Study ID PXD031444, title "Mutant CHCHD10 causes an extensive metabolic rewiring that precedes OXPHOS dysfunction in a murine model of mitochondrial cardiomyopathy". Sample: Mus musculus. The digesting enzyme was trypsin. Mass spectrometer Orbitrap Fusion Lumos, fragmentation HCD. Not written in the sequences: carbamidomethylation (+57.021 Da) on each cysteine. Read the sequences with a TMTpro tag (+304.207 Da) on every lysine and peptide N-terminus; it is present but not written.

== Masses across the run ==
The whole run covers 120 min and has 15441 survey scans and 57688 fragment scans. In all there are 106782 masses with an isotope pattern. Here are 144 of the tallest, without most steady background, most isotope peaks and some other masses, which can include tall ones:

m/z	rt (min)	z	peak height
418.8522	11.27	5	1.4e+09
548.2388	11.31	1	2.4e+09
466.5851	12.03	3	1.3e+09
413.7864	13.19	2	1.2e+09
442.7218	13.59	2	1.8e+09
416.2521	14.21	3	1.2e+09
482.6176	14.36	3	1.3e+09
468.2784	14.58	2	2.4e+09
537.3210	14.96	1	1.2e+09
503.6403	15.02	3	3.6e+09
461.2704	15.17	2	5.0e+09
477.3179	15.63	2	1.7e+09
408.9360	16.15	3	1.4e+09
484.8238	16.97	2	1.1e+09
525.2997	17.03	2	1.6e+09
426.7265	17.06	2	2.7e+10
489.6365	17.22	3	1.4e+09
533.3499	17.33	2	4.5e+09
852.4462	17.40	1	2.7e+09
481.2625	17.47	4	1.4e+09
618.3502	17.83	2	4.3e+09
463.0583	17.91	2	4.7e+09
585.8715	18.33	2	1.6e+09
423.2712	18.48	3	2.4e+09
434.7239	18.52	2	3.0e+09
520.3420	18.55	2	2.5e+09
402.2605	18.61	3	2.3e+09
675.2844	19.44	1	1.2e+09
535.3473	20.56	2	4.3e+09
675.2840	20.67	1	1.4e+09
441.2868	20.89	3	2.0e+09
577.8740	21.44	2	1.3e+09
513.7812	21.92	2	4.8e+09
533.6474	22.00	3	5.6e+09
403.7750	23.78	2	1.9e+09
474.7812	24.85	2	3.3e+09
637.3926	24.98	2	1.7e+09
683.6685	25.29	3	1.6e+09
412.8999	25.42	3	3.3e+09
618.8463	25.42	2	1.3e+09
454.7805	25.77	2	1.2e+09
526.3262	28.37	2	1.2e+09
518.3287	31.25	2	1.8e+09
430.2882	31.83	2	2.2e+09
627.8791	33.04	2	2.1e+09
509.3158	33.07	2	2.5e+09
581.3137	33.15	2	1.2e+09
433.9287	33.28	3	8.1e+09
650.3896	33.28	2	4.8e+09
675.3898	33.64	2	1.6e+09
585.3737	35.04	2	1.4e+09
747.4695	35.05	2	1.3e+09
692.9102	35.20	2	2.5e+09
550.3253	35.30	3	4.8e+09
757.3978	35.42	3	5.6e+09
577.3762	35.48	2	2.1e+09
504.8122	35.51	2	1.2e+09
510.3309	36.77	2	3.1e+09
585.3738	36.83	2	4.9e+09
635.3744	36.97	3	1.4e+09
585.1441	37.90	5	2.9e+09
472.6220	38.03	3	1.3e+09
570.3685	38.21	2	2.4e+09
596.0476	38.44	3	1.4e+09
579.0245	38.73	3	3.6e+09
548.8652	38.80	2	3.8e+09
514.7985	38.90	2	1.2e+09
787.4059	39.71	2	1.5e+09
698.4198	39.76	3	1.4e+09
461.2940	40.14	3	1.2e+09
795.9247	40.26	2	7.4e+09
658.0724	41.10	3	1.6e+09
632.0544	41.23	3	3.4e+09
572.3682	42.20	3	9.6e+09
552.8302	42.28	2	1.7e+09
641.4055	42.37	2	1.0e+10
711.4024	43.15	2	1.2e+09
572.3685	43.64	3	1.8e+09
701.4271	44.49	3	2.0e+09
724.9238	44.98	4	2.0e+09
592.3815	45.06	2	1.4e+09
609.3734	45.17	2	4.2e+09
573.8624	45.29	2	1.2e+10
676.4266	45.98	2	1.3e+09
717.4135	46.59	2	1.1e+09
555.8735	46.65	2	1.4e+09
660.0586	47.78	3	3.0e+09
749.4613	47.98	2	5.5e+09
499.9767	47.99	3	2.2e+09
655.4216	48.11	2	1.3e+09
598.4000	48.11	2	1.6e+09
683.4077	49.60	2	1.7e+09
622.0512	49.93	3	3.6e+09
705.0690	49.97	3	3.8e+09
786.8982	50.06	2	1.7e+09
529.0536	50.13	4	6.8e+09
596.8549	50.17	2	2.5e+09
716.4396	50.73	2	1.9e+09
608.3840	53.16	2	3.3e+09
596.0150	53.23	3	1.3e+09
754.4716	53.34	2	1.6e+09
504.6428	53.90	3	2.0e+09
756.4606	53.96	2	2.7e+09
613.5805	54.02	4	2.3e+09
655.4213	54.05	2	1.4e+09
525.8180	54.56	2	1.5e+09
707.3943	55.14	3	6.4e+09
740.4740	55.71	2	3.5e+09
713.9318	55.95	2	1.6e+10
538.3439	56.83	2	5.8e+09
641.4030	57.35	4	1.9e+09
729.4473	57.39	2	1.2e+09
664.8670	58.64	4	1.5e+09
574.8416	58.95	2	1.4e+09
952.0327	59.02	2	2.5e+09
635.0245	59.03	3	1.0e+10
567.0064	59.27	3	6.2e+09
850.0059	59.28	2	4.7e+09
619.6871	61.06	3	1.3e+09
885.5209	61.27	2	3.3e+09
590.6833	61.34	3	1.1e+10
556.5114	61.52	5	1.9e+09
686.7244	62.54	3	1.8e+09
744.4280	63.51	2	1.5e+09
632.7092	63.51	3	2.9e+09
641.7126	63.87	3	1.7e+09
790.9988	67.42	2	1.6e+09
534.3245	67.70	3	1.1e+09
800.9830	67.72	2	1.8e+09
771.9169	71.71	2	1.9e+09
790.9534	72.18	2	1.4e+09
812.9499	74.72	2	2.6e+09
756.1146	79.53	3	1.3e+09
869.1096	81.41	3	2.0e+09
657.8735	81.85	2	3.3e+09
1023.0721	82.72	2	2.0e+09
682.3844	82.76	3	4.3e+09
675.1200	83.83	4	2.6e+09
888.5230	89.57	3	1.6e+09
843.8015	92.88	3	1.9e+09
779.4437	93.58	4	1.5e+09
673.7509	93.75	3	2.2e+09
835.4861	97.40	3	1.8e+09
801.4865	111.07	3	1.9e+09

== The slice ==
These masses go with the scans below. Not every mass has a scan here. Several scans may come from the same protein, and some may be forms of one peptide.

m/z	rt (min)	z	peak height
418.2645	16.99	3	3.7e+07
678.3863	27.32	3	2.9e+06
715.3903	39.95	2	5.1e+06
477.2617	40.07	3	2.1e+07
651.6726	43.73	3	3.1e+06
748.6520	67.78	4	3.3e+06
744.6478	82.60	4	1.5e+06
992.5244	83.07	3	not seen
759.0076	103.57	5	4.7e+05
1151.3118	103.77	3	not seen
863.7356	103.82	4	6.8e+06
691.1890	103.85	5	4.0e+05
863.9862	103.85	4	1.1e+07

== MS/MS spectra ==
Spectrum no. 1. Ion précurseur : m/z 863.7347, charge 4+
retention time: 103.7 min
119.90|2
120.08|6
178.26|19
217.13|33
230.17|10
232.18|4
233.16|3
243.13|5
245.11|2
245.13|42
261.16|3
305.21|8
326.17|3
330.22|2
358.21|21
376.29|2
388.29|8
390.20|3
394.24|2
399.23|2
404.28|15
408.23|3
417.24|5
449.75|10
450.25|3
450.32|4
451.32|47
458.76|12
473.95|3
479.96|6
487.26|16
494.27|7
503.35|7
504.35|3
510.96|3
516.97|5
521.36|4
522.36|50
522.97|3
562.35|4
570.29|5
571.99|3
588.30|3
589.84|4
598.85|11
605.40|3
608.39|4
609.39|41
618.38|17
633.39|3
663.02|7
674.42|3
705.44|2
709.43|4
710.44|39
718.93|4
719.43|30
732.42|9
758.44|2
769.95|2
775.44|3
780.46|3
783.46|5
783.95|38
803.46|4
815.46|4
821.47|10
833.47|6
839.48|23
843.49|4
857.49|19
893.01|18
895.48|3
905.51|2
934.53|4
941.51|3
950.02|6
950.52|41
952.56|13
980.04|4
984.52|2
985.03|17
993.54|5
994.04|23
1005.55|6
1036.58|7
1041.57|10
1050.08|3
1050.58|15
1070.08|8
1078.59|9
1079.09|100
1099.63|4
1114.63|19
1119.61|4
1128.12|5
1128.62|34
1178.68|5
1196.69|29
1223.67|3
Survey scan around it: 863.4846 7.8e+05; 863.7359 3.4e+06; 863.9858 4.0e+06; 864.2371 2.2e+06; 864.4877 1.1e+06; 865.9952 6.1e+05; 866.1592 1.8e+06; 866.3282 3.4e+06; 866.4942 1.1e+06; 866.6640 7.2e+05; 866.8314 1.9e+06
Best hit: VVDNTTAKEFADSLGVPFLETSAK 99%
From: Ras-related protein Rab-1B (Rab1b, Q9D1G1)
Explained peaks: 120.08 [imm F], 217.13 [int PF-28], 233.16 [int FL-28], 243.13 [int LE], 245.13 [int PF], 261.16 [int FL], 305.21 [cleaved tag], 358.21 [int PFL], 376.29 [a1], 390.20 [int FLE], 404.28 [b1], 451.32 [y1], 487.26 [int PFLE], 503.35 [b2], 504.35 [y2-18], 522.36 [y2], 562.35 [int KE], 588.30 [int PFLET], 589.84 [y8-18^2], 598.85 [y8^2], 605.40 [int TAK], 609.39 [y3], 618.38 [b3], 633.39 [int AKE], 710.44 [y4], 719.43 [b8^2], 732.42 [b4], 775.44 [b9-17^2], 780.46 [int AKEF], 783.95 [b9^2], 815.46 [b5-18], 821.47 [y5-18], 833.47 [b5], 839.48 [y5], 857.49 [b10^2], 893.01 [b11^2], 941.51 [b12-18^2], 950.52 [b12^2], 952.56 [y6], 985.03 [b13-18^2], 994.04 [b13^2], 1005.55 [b7], 1041.57 [b14-18^2], 1050.58 [b14^2], 1070.08 [b15-18^2], 1079.09 [b15^2], 1099.63 [y7], 1119.61 [b16-18^2], 1128.62 [b16^2], 1178.68 [y8-18], 1196.69 [y8]

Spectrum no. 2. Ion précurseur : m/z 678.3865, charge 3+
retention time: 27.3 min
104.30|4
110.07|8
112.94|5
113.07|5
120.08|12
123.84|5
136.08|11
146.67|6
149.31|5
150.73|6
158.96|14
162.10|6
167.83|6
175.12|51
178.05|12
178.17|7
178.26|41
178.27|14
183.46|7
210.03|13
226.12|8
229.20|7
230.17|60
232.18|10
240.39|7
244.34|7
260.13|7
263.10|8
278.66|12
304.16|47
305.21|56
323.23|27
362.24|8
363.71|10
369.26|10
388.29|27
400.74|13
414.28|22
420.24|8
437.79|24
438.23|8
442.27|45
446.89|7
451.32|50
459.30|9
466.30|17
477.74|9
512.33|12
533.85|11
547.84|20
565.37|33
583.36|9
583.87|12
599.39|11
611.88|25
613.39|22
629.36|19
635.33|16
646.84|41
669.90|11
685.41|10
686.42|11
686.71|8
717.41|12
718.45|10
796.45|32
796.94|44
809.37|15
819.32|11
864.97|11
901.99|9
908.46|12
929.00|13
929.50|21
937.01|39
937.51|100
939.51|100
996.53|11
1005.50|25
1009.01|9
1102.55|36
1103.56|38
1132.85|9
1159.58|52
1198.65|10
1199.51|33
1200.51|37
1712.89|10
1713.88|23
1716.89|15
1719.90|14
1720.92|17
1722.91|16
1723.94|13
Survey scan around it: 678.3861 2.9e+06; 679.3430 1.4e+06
Best hit: HKGPPVFTQEER 99%
From: Ethanolamine-phosphate cytidylyltransferase (Pcyt2, Q922E4)
Explained peaks: 110.07 [imm H], 120.08 [imm F], 175.12 [y1], 304.16 [y2], 305.21 [cleaved tag], 414.28 [a1], 437.79 [b2^2], 442.27 [b1], 466.30 [b3^2], 686.42 [b7^2], 796.45 [y11^2], 809.37 [y6], 1005.50 [y8], 1102.55 [y9], 1103.56 [y9 iso1], 1159.58 [y10]

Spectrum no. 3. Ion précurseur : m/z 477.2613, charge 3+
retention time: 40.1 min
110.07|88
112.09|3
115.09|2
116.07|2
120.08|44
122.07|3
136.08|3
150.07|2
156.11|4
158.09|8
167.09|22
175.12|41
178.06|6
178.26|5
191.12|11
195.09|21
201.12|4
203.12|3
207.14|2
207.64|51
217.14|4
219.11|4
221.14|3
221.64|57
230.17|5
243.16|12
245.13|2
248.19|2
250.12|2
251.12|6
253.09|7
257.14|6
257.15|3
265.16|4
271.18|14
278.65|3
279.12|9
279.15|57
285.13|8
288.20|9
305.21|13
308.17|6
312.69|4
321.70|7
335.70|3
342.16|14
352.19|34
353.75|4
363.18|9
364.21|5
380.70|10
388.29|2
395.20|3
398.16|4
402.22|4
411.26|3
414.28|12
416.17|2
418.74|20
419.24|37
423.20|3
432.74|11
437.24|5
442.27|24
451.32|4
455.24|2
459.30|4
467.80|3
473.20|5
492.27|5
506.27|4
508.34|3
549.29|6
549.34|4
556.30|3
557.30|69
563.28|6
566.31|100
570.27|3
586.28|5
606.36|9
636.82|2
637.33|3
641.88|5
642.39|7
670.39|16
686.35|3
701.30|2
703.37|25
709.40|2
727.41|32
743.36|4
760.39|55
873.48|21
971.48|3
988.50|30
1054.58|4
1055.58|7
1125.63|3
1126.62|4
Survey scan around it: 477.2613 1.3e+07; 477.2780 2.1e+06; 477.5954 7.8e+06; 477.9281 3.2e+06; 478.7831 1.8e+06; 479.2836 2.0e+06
Best hit: HDLGHFMLR 99%
From: Flavin reductase (NADPH) (Blvrb, Q923D2)
Explained peaks: 110.07 [imm H], 112.09 [imm R-17], 120.08 [imm F], 158.09 [y1-17], 167.09 [int GH-28], 175.12 [y1], 195.09 [int GH], 217.14 [int ML-28], 221.64 [b1^2], 245.13 [int ML], 251.12 [int FM-28], 257.14 [int HF-28], 271.18 [y2-17], 279.12 [int FM], 279.15 [b2^2], 285.13 [int HF], 288.20 [y2], 305.21 [cleaved tag], 308.17 [int LGH], 335.70 [b3^2], 342.16 [int GHF], 352.19 [y5^2], 364.21 [b4^2], 380.70 [y6^2], 402.22 [y3-17], 414.28 [a1], 416.17 [int HFM], 419.24 [y3], 423.20 [int DLGH], 432.74 [b5^2], 437.24 [y7^2], 442.27 [b1], 455.24 [int LGHF], 473.20 [int GHFM], 506.27 [b6^2], 549.29 [y4-17], 557.30 [b2], 566.31 [y4], 642.39 [a3], 670.39 [b3], 686.35 [y5-17], 703.37 [y5], 709.40 [b4-18], 727.41 [b4], 743.36 [y6-17], 760.39 [y6], 873.48 [y7], 971.48 [y8-17], 988.50 [y8]

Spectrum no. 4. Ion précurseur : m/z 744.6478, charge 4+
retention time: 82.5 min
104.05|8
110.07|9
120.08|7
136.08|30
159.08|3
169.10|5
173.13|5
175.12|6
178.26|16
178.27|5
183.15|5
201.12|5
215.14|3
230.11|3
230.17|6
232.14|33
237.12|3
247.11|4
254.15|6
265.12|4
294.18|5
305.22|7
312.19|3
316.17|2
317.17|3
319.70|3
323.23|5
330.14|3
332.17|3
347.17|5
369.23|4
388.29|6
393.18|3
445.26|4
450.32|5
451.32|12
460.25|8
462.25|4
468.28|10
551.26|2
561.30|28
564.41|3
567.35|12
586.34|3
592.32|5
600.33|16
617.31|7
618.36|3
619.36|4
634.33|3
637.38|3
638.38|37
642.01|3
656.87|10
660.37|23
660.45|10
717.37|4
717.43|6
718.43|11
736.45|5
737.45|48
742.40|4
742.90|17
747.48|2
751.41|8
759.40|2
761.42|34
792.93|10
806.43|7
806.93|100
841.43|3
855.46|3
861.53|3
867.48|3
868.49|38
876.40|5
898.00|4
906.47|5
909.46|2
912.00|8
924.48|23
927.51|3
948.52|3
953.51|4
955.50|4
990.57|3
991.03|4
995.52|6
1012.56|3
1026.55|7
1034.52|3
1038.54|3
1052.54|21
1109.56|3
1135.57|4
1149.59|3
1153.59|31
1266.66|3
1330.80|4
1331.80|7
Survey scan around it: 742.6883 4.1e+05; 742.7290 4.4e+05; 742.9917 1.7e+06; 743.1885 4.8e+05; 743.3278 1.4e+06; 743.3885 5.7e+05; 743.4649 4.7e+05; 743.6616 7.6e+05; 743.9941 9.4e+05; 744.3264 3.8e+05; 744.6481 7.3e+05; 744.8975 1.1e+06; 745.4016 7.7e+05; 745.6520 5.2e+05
Best hit: YVAVMPPHIGDQPLTGAYTVTLDGR 99%
From: Flavin reductase (NADPH) (Blvrb, Q923D2)
Explained peaks: 104.05 [imm M], 110.07 [imm H], 136.08 [imm Y], 159.08 [int TG], 173.13 [int TV-28], 175.12 [y1], 201.12 [int TV], 215.14 [int LT], 230.11 [int TGA], 232.14 [y2], 237.12 [int YT-28], 247.11 [int YT-18], 265.12 [int YT], 294.18 [int PLT-18], 305.22 [cleaved tag], 312.19 [int PLT], 330.14 [y3-17], 332.17 [int PPH], 347.17 [y3], 393.18 [int TGAY], 445.26 [int PPHI], 460.25 [y4], 468.28 [b1], 561.30 [y5], 567.35 [b2], 600.33 [b8^2], 617.31 [int PPHIGD], 638.38 [b3], 656.87 [b9^2], 660.37 [y6], 737.45 [b4], 742.90 [b11^2], 761.42 [y7], 806.93 [b12^2], 855.46 [b13^2], 868.49 [b5], 906.47 [y8-18], 912.00 [b14^2], 924.48 [y8], 953.51 [b15-18^2], 991.03 [b16^2], 995.52 [y9], 1026.55 [b17^2], 1034.52 [y10-18], 1052.54 [y10], 1135.57 [y11-18], 1149.59 [b19-18^2], 1153.59 [y11], 1266.66 [y12]

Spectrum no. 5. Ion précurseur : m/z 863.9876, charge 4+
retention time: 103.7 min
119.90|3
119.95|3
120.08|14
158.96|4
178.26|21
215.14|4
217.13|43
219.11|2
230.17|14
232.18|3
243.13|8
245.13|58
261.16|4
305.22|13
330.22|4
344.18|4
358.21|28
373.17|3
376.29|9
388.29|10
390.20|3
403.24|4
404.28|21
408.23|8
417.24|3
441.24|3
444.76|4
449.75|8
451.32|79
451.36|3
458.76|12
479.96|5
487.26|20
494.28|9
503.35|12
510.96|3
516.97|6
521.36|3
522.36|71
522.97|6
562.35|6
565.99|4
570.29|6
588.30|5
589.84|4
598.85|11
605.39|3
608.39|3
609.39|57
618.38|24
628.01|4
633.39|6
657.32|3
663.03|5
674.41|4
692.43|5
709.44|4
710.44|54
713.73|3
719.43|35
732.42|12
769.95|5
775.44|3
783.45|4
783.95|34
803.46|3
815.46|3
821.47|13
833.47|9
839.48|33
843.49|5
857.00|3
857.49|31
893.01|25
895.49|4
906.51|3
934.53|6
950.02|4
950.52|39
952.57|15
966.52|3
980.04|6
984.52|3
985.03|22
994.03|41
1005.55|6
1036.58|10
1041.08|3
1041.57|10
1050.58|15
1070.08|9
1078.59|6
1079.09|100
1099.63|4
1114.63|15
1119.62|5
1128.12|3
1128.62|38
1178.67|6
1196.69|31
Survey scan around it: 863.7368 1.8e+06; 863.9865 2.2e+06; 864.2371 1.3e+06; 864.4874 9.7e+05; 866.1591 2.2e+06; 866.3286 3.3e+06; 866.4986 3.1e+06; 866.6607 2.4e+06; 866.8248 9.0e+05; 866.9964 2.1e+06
Best hit: VVDNTTAKEFADSLGVPFLETSAK at M+1 99%
From: Ras-related protein Rab-1B (Rab1b, Q9D1G1)
Explained peaks: 120.08 [imm F], 215.14 [int LE-28], 217.13 [int PF-28], 219.11 [int FA], 243.13 [int LE], 245.13 [int PF], 261.16 [int FL], 305.22 [cleaved tag], 344.18 [int LET], 358.21 [int PFL], 373.17 [int DSLG], 376.29 [a1], 390.20 [int FLE], 404.28 [b1], 451.32 [y1], 487.26 [int PFLE], 503.35 [b2], 522.36 [y2], 562.35 [int KE], 588.30 [int PFLET], 589.84 [y8-18^2], 598.85 [y8^2], 605.39 [int TAK], 609.39 [y3], 618.38 [b3], 633.39 [int AKE], 692.43 [y4-18], 710.44 [y4], 719.43 [b8^2], 732.42 [b4], 775.44 [b9-17^2], 783.95 [b9^2], 815.46 [b5-18], 821.47 [y5-18], 833.47 [b5], 839.48 [y5], 857.49 [b10^2], 893.01 [b11^2], 934.53 [b6], 950.52 [b12^2], 952.57 [y6], 985.03 [b13-18^2], 994.03 [b13^2], 1005.55 [b7], 1041.57 [b14-18^2], 1050.58 [b14^2], 1070.08 [b15-18^2], 1079.09 [b15^2], 1099.63 [y7], 1119.62 [b16-18^2], 1128.62 [b16^2], 1178.67 [y8-18], 1196.69 [y8]

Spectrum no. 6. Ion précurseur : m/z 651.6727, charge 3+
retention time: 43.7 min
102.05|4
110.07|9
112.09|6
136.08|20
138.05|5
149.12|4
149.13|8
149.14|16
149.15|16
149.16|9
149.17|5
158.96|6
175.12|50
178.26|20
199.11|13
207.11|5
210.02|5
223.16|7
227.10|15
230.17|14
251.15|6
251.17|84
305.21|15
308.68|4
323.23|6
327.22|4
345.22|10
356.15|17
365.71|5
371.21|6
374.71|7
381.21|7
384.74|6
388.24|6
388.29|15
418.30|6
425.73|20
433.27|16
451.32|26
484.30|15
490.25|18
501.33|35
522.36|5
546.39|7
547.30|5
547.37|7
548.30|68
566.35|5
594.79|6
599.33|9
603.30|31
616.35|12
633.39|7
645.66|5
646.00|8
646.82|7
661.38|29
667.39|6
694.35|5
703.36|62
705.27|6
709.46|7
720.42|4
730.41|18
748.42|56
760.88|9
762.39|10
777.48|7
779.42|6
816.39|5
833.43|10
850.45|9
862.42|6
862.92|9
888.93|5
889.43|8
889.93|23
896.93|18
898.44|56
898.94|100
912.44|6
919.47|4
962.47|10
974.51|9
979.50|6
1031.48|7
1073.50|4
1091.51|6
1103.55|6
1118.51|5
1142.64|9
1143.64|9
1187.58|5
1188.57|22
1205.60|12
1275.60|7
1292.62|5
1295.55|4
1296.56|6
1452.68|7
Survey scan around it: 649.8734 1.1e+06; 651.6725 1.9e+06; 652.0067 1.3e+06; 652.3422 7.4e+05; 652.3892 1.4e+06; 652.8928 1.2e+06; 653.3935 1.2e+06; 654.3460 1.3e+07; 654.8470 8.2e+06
Best hit: QDLSPEEAYDLGRR 99%
From: Proteasome subunit beta type-8 (Psmb8, P28063)
Explained peaks: 102.05 [imm E], 112.09 [imm R-17], 136.08 [imm Y], 175.12 [y1], 199.11 [int PE-28], 227.10 [int PE], 251.17 [y4^2], 305.21 [cleaved tag], 308.68 [y5^2], 327.22 [int LGR], 356.15 [int PEE], 371.21 [y3-17], 388.24 [y3], 425.73 [y7^2], 433.27 [b1], 484.30 [y4-17], 490.25 [y8^2], 501.33 [y4], 548.30 [b2], 594.79 [y10-17^2], 599.33 [y5-17], 603.30 [y10^2], 616.35 [y5], 633.39 [a3], 645.66 [prec-18^3], 646.00 [prec-17^3], 646.82 [y11^2], 661.38 [b3], 694.35 [y12-18^2], 703.36 [y12^2], 705.27 [int PEEAYD], 720.42 [a4], 730.41 [b4-18], 748.42 [b4], 760.88 [y13^2], 762.39 [y6-17], 779.42 [y6], 833.43 [y7-17], 850.45 [y7], 962.47 [y8-17], 974.51 [b6], 979.50 [y8], 1091.51 [y9-17], 1103.55 [b7], 1187.58 [y10-18], 1188.57 [y10-17], 1205.60 [y10], 1275.60 [y11-17], 1292.62 [y11], 1452.68 [b10]

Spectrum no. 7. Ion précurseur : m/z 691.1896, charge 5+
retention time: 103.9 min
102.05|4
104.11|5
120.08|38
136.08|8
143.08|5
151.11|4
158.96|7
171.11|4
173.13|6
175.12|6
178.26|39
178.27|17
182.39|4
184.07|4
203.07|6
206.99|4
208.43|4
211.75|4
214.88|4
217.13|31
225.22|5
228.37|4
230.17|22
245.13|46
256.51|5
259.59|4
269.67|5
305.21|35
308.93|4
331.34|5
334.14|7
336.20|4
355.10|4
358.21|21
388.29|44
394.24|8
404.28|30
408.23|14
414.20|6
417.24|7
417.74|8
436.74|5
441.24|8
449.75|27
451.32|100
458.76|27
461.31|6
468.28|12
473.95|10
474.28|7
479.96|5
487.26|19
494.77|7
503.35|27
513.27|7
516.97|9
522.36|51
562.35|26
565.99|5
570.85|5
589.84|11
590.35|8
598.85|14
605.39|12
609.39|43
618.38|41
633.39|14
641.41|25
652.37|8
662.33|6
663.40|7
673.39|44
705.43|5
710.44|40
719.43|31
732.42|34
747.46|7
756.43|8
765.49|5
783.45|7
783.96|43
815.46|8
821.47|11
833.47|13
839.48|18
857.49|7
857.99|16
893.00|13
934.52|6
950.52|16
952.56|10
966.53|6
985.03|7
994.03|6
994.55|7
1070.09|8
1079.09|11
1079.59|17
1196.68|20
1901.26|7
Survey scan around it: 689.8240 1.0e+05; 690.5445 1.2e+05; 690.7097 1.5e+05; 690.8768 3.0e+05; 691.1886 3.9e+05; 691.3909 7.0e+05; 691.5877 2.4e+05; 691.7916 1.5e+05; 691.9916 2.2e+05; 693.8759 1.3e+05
Same neutral mass as scan 1, in a different charge state and at about the same time. Recurring here: that scan's y1, y2, y3, y4, y5, y6, y8 and y8^2.
Best hit: VVDNTTAKEFADSLGVPFLETSAK 99%
From: Ras-related protein Rab-1B (Rab1b, Q9D1G1)
Explained peaks: 102.05 [imm E], 120.08 [imm F], 171.11 [int LG], 203.07 [int DS], 217.13 [int PF-28], 245.13 [int PF], 305.21 [cleaved tag], 334.14 [int FAD], 358.21 [int PFL], 404.28 [b1], 451.32 [y1], 487.26 [int PFLE], 503.35 [b2], 522.36 [y2], 562.35 [int KE], 589.84 [y8-18^2], 598.85 [y8^2], 605.39 [int TAK], 609.39 [y3], 618.38 [b3], 633.39 [int AKE], 710.44 [y4], 719.43 [b8^2], 732.42 [b4], 783.96 [b9^2], 815.46 [b5-18], 821.47 [y5-18], 833.47 [b5], 839.48 [y5], 857.49 [b10^2], 893.00 [b11^2], 934.52 [b6], 950.52 [b12^2], 952.56 [y6], 985.03 [b13-18^2], 994.03 [b13^2], 1070.09 [b15-18^2], 1079.09 [b15^2], 1079.59 [b15^2 iso1], 1196.68 [y8]

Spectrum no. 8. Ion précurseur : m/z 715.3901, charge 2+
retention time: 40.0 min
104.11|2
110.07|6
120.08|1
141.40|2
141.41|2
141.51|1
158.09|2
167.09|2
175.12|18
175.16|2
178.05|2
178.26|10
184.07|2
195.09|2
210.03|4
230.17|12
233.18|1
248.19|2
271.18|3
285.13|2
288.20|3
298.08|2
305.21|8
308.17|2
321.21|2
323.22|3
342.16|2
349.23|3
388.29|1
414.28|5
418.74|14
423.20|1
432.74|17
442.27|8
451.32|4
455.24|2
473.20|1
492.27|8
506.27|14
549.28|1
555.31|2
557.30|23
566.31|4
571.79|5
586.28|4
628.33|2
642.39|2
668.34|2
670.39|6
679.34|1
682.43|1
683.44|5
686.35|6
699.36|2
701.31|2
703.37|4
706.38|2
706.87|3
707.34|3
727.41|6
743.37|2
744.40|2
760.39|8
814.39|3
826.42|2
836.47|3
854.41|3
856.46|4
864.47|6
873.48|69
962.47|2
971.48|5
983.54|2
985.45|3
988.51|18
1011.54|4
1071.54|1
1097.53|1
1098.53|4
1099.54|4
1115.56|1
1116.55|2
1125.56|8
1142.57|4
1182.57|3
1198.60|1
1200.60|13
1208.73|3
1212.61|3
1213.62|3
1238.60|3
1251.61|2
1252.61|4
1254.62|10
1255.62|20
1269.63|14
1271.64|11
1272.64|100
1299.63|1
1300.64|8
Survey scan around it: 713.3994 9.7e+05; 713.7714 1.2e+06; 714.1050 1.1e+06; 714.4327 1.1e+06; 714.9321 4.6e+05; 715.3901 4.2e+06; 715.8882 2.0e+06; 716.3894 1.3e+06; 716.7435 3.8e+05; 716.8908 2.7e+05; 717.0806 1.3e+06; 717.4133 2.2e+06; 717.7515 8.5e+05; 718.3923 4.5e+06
The same neutral mass as scan 3, in a different charge state and at about the same time. Recurring here: that scan's b6^2, y1, y2, y4, y5, y6, y7 and y8.
Best hit: HDLGHFMLR 99%
From: Flavin reductase (NADPH) (Blvrb, Q923D2)
Explained peaks: 110.07 [imm H], 120.08 [imm F], 158.09 [y1-17], 167.09 [int GH-28], 175.12 [y1], 195.09 [int GH], 271.18 [y2-17], 285.13 [int HF], 288.20 [y2], 305.21 [cleaved tag], 308.17 [int LGH], 342.16 [int GHF], 414.28 [a1], 423.20 [int DLGH], 432.74 [b5^2], 442.27 [b1], 455.24 [int LGHF], 473.20 [int GHFM], 506.27 [b6^2], 549.28 [y4-17], 557.30 [b2], 566.31 [y4], 571.79 [b7^2], 628.33 [b8^2], 642.39 [a3], 670.39 [b3], 686.35 [y5-17], 703.37 [y5], 706.38 [prec-18^2], 706.87 [prec-17^2], 727.41 [b4], 743.37 [y6-17], 760.39 [y6], 836.47 [a5], 856.46 [y7-17], 864.47 [b5], 873.48 [y7], 971.48 [y8-17], 983.54 [a6], 988.51 [y8], 1011.54 [b6], 1142.57 [b7]

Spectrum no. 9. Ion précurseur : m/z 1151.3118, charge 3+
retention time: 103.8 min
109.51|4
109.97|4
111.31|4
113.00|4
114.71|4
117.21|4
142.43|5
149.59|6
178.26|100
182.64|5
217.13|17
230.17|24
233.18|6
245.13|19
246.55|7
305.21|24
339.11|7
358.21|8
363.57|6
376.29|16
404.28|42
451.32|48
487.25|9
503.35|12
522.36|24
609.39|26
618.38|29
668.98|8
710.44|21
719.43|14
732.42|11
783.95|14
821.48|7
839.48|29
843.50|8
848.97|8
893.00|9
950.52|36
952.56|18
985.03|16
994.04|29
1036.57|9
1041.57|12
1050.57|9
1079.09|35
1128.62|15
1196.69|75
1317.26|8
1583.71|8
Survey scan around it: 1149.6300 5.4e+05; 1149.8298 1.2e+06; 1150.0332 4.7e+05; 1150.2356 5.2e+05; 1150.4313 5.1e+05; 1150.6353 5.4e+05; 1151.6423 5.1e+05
Same neutral mass as scan 7, at another charge and at about the same time. The peaks in common include that scan's b15^2, y1, y2, y3, y4, y5, y6 and y8.
Best hit: VVDNTTAKEFADSLGVPFLETSAK 99%
From: Ras-related protein Rab-1B (Rab1b, Q9D1G1)
Explained peaks: 217.13 [int PF-28], 245.13 [int PF], 305.21 [cleaved tag], 358.21 [int PFL], 376.29 [a1], 404.28 [b1], 451.32 [y1], 487.25 [int PFLE], 503.35 [b2], 522.36 [y2], 609.39 [y3], 618.38 [b3], 710.44 [y4], 719.43 [b8^2], 732.42 [b4], 783.95 [b9^2], 821.48 [y5-18], 839.48 [y5], 848.97 [b10-17^2], 893.00 [b11^2], 950.52 [b12^2], 952.56 [y6], 985.03 [b13-18^2], 994.04 [b13^2], 1041.57 [b14-18^2], 1050.57 [b14^2], 1079.09 [b15^2], 1128.62 [b16^2], 1196.69 [y8]

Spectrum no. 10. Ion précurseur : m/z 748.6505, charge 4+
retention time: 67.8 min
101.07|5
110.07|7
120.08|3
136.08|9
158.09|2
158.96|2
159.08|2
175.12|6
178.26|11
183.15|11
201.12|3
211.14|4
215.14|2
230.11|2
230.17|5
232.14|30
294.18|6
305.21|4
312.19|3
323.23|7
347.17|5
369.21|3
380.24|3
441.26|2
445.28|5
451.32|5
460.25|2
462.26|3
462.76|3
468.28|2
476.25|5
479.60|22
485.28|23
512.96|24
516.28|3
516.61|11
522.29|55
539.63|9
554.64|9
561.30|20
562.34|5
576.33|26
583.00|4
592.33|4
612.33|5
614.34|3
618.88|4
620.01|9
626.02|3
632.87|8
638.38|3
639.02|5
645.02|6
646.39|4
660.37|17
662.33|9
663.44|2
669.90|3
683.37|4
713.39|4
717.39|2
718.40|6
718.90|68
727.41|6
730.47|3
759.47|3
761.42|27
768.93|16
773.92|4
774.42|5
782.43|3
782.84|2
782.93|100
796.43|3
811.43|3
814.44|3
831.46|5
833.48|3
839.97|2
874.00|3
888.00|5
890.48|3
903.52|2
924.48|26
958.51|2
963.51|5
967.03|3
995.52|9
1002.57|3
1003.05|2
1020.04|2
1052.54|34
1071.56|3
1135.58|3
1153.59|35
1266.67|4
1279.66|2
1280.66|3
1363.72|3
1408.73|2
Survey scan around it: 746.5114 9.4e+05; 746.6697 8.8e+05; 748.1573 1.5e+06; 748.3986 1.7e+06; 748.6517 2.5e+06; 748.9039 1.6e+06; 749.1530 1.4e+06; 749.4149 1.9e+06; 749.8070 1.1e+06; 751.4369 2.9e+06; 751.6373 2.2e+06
Compared with scan 4, the neutral mass is about 16.01 Da heavier. Shared peaks include that scan's y5, y6, y7, y8, y9, y10, y11 and y12.
Best hit: YVAVM(+15.99)PPHIGDQPLTGAYTVTLDGR 90%
From: Flavin reductase (NADPH) (Blvrb, Q923D2)
Explained peaks: 101.07 [imm Q], 110.07 [imm H], 136.08 [imm Y], 158.09 [y1-17], 175.12 [y1], 230.11 [int TGA], 232.14 [y2], 294.18 [int PLT-18], 305.21 [cleaved tag], 312.19 [int PLT], 347.17 [y3], 369.21 [int PLTG], 460.25 [y4], 468.28 [b1], 561.30 [y5], 638.38 [b3], 660.37 [y6], 761.42 [y7], 924.48 [y8], 995.52 [y9], 1052.54 [y10], 1135.58 [y11-18], 1153.59 [y11], 1266.67 [y12], 1363.72 [y13]

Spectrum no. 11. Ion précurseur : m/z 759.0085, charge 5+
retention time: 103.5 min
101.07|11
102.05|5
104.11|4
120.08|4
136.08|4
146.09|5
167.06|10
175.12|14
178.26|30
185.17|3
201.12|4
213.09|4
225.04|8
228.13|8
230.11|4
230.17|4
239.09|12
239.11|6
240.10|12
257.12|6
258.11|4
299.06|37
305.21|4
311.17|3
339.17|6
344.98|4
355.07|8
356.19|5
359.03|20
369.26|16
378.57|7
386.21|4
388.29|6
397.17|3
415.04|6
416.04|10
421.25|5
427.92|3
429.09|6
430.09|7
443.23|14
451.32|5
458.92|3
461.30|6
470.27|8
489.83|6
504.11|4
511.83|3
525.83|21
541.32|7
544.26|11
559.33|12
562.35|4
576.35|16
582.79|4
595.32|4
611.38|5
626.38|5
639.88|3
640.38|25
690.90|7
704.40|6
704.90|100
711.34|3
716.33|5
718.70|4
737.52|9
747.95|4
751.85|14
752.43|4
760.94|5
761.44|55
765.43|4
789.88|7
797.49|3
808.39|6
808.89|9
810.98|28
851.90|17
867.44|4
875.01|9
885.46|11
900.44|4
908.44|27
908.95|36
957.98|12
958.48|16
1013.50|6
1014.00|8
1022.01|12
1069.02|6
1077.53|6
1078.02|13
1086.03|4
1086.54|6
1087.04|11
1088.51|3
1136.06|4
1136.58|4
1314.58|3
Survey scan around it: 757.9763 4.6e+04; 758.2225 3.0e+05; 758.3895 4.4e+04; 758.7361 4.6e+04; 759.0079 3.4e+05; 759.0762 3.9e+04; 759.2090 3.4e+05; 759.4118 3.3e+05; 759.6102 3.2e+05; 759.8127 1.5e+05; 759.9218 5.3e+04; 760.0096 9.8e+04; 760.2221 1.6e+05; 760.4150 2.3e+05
Best hit: KPSETQELVQQVLSLATQDSDNPDLRDR 99%
From: AP-2 complex subunit beta (Ap2b1, Q9DBG3)
Explained peaks: 101.07 [imm Q], 102.05 [imm E], 175.12 [y1], 201.12 [int LS], 213.09 [int PD], 228.13 [int VQ], 230.11 [int TQ], 240.10 [int QE-18], 257.12 [int QQ], 258.11 [int QE], 305.21 [cleaved tag], 356.19 [int VQQ], 369.26 [b1^2], 386.21 [y6^2], 443.23 [y7^2], 461.30 [b3^2], 525.83 [b4^2], 541.32 [y4-18], 544.26 [y9^2], 559.33 [y4], 576.35 [b5^2], 640.38 [b6^2], 704.90 [b7^2], 716.33 [y12^2], 737.52 [b1], 751.85 [y13^2], 761.44 [b8^2], 808.39 [y14^2], 808.89 [y14^2 iso1], 810.98 [b9^2], 851.90 [y15^2], 867.44 [y7-18], 875.01 [b10^2], 885.46 [y7], 908.44 [y16^2], 908.95 [y16^2 iso1], 957.98 [y17^2], 958.48 [y17^2 iso1], 1013.50 [y18-17^2], 1014.00 [y18-17^2 iso1], 1022.01 [y18^2], 1077.53 [y19-17^2], 1078.02 [y19-17^2 iso1], 1086.03 [y19^2], 1086.54 [y19^2 iso1], 1087.04 [y19^2 iso2]

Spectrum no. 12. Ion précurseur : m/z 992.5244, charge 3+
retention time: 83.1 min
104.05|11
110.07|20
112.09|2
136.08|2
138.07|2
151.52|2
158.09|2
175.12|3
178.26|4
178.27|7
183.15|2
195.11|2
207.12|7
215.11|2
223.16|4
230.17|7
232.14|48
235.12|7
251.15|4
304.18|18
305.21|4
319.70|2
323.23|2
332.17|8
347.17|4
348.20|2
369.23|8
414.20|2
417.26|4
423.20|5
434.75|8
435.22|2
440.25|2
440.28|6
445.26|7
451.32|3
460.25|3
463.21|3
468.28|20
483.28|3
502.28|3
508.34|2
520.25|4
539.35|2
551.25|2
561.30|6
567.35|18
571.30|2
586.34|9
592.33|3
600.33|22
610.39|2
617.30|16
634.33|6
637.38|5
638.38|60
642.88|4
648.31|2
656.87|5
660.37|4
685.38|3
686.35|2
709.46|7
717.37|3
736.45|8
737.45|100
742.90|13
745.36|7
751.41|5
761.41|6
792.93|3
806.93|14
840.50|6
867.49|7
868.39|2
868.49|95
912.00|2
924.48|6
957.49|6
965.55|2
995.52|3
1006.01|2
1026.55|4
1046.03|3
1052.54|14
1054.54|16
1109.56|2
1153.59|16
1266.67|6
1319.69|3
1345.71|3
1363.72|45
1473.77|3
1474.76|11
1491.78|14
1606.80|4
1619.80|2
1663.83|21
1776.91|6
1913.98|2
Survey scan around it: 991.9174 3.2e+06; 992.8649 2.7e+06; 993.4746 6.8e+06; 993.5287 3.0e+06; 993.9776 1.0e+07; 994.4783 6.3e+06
The same neutral mass as scan 4, in a different charge state. The peaks in common include that scan's y5, y6, y7, y8, y9, y10, y11 and y12.
Best hit: YVAVMPPHIGDQPLTGAYTVTLDGR 99%
From: Flavin reductase (NADPH) (Blvrb, Q923D2)
Explained peaks: 104.05 [imm M], 110.07 [imm H], 112.09 [imm R-17], 136.08 [imm Y], 158.09 [y1-17], 175.12 [y1], 195.11 [int PP], 207.12 [int PH-28], 215.11 [y2-17], 223.16 [int HI-28], 232.14 [y2], 235.12 [int PH], 251.15 [int HI], 305.21 [cleaved tag], 332.17 [int PPH], 347.17 [y3], 348.20 [int PHI], 414.20 [int IGDQ], 423.20 [int HIGD], 440.25 [int QPLT], 440.28 [a1], 445.26 [int PPHI], 460.25 [y4], 463.21 [int MPPH], 468.28 [b1], 502.28 [int PPHIG], 520.25 [int PHIGD], 539.35 [a2], 561.30 [y5], 567.35 [b2], 600.33 [b8^2], 610.39 [a3], 617.30 [int PPHIGD], 638.38 [b3], 648.31 [int PHIGDQ], 656.87 [b9^2], 660.37 [y6], 685.38 [b10^2], 709.46 [a4], 737.45 [b4], 742.90 [b11^2], 761.41 [y7], 806.93 [b12^2], 840.50 [a5], 868.49 [b5], 912.00 [b14^2], 924.48 [y8], 957.49 [y18^2], 965.55 [b6], 995.52 [y9], 1006.01 [y19^2], 1026.55 [b17^2], 1046.03 [y20-17^2], 1052.54 [y10], 1054.54 [y20^2], 1153.59 [y11], 1266.67 [y12], 1345.71 [y13-18], 1363.72 [y13], 1473.77 [y14-18], 1474.76 [y14-17], 1491.78 [y14], 1606.80 [y15], 1663.83 [y16], 1776.91 [y17], 1913.98 [y18]

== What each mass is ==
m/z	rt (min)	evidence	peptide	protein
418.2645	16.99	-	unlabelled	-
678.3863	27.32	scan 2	HKGPPVFTQEER	Pcyt2
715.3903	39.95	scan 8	HDLGHFMLR	Blvrb
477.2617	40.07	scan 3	HDLGHFMLR	Blvrb
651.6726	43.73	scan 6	QDLSPEEAYDLGRR	Psmb8
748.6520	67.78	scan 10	YVAVM(+15.99)PPHIGDQPLTGAYTVTLDGR	Blvrb
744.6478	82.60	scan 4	YVAVMPPHIGDQPLTGAYTVTLDGR	Blvrb
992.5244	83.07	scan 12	YVAVMPPHIGDQPLTGAYTVTLDGR	Blvrb
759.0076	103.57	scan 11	KPSETQELVQQVLSLATQDSDNPDLRDR	Ap2b1
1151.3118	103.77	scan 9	VVDNTTAKEFADSLGVPFLETSAK	Rab1b
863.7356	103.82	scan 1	VVDNTTAKEFADSLGVPFLETSAK	Rab1b
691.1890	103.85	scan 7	VVDNTTAKEFADSLGVPFLETSAK	Rab1b
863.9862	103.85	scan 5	VVDNTTAKEFADSLGVPFLETSAK at M+1	Rab1b

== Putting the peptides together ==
- Scans 3, 4, 8, 10 and 12: 2 peptides of Flavin reductase (NADPH) (Blvrb, Q923D2). These scans cover residues 146-170 and 179-187 of its 206 residues.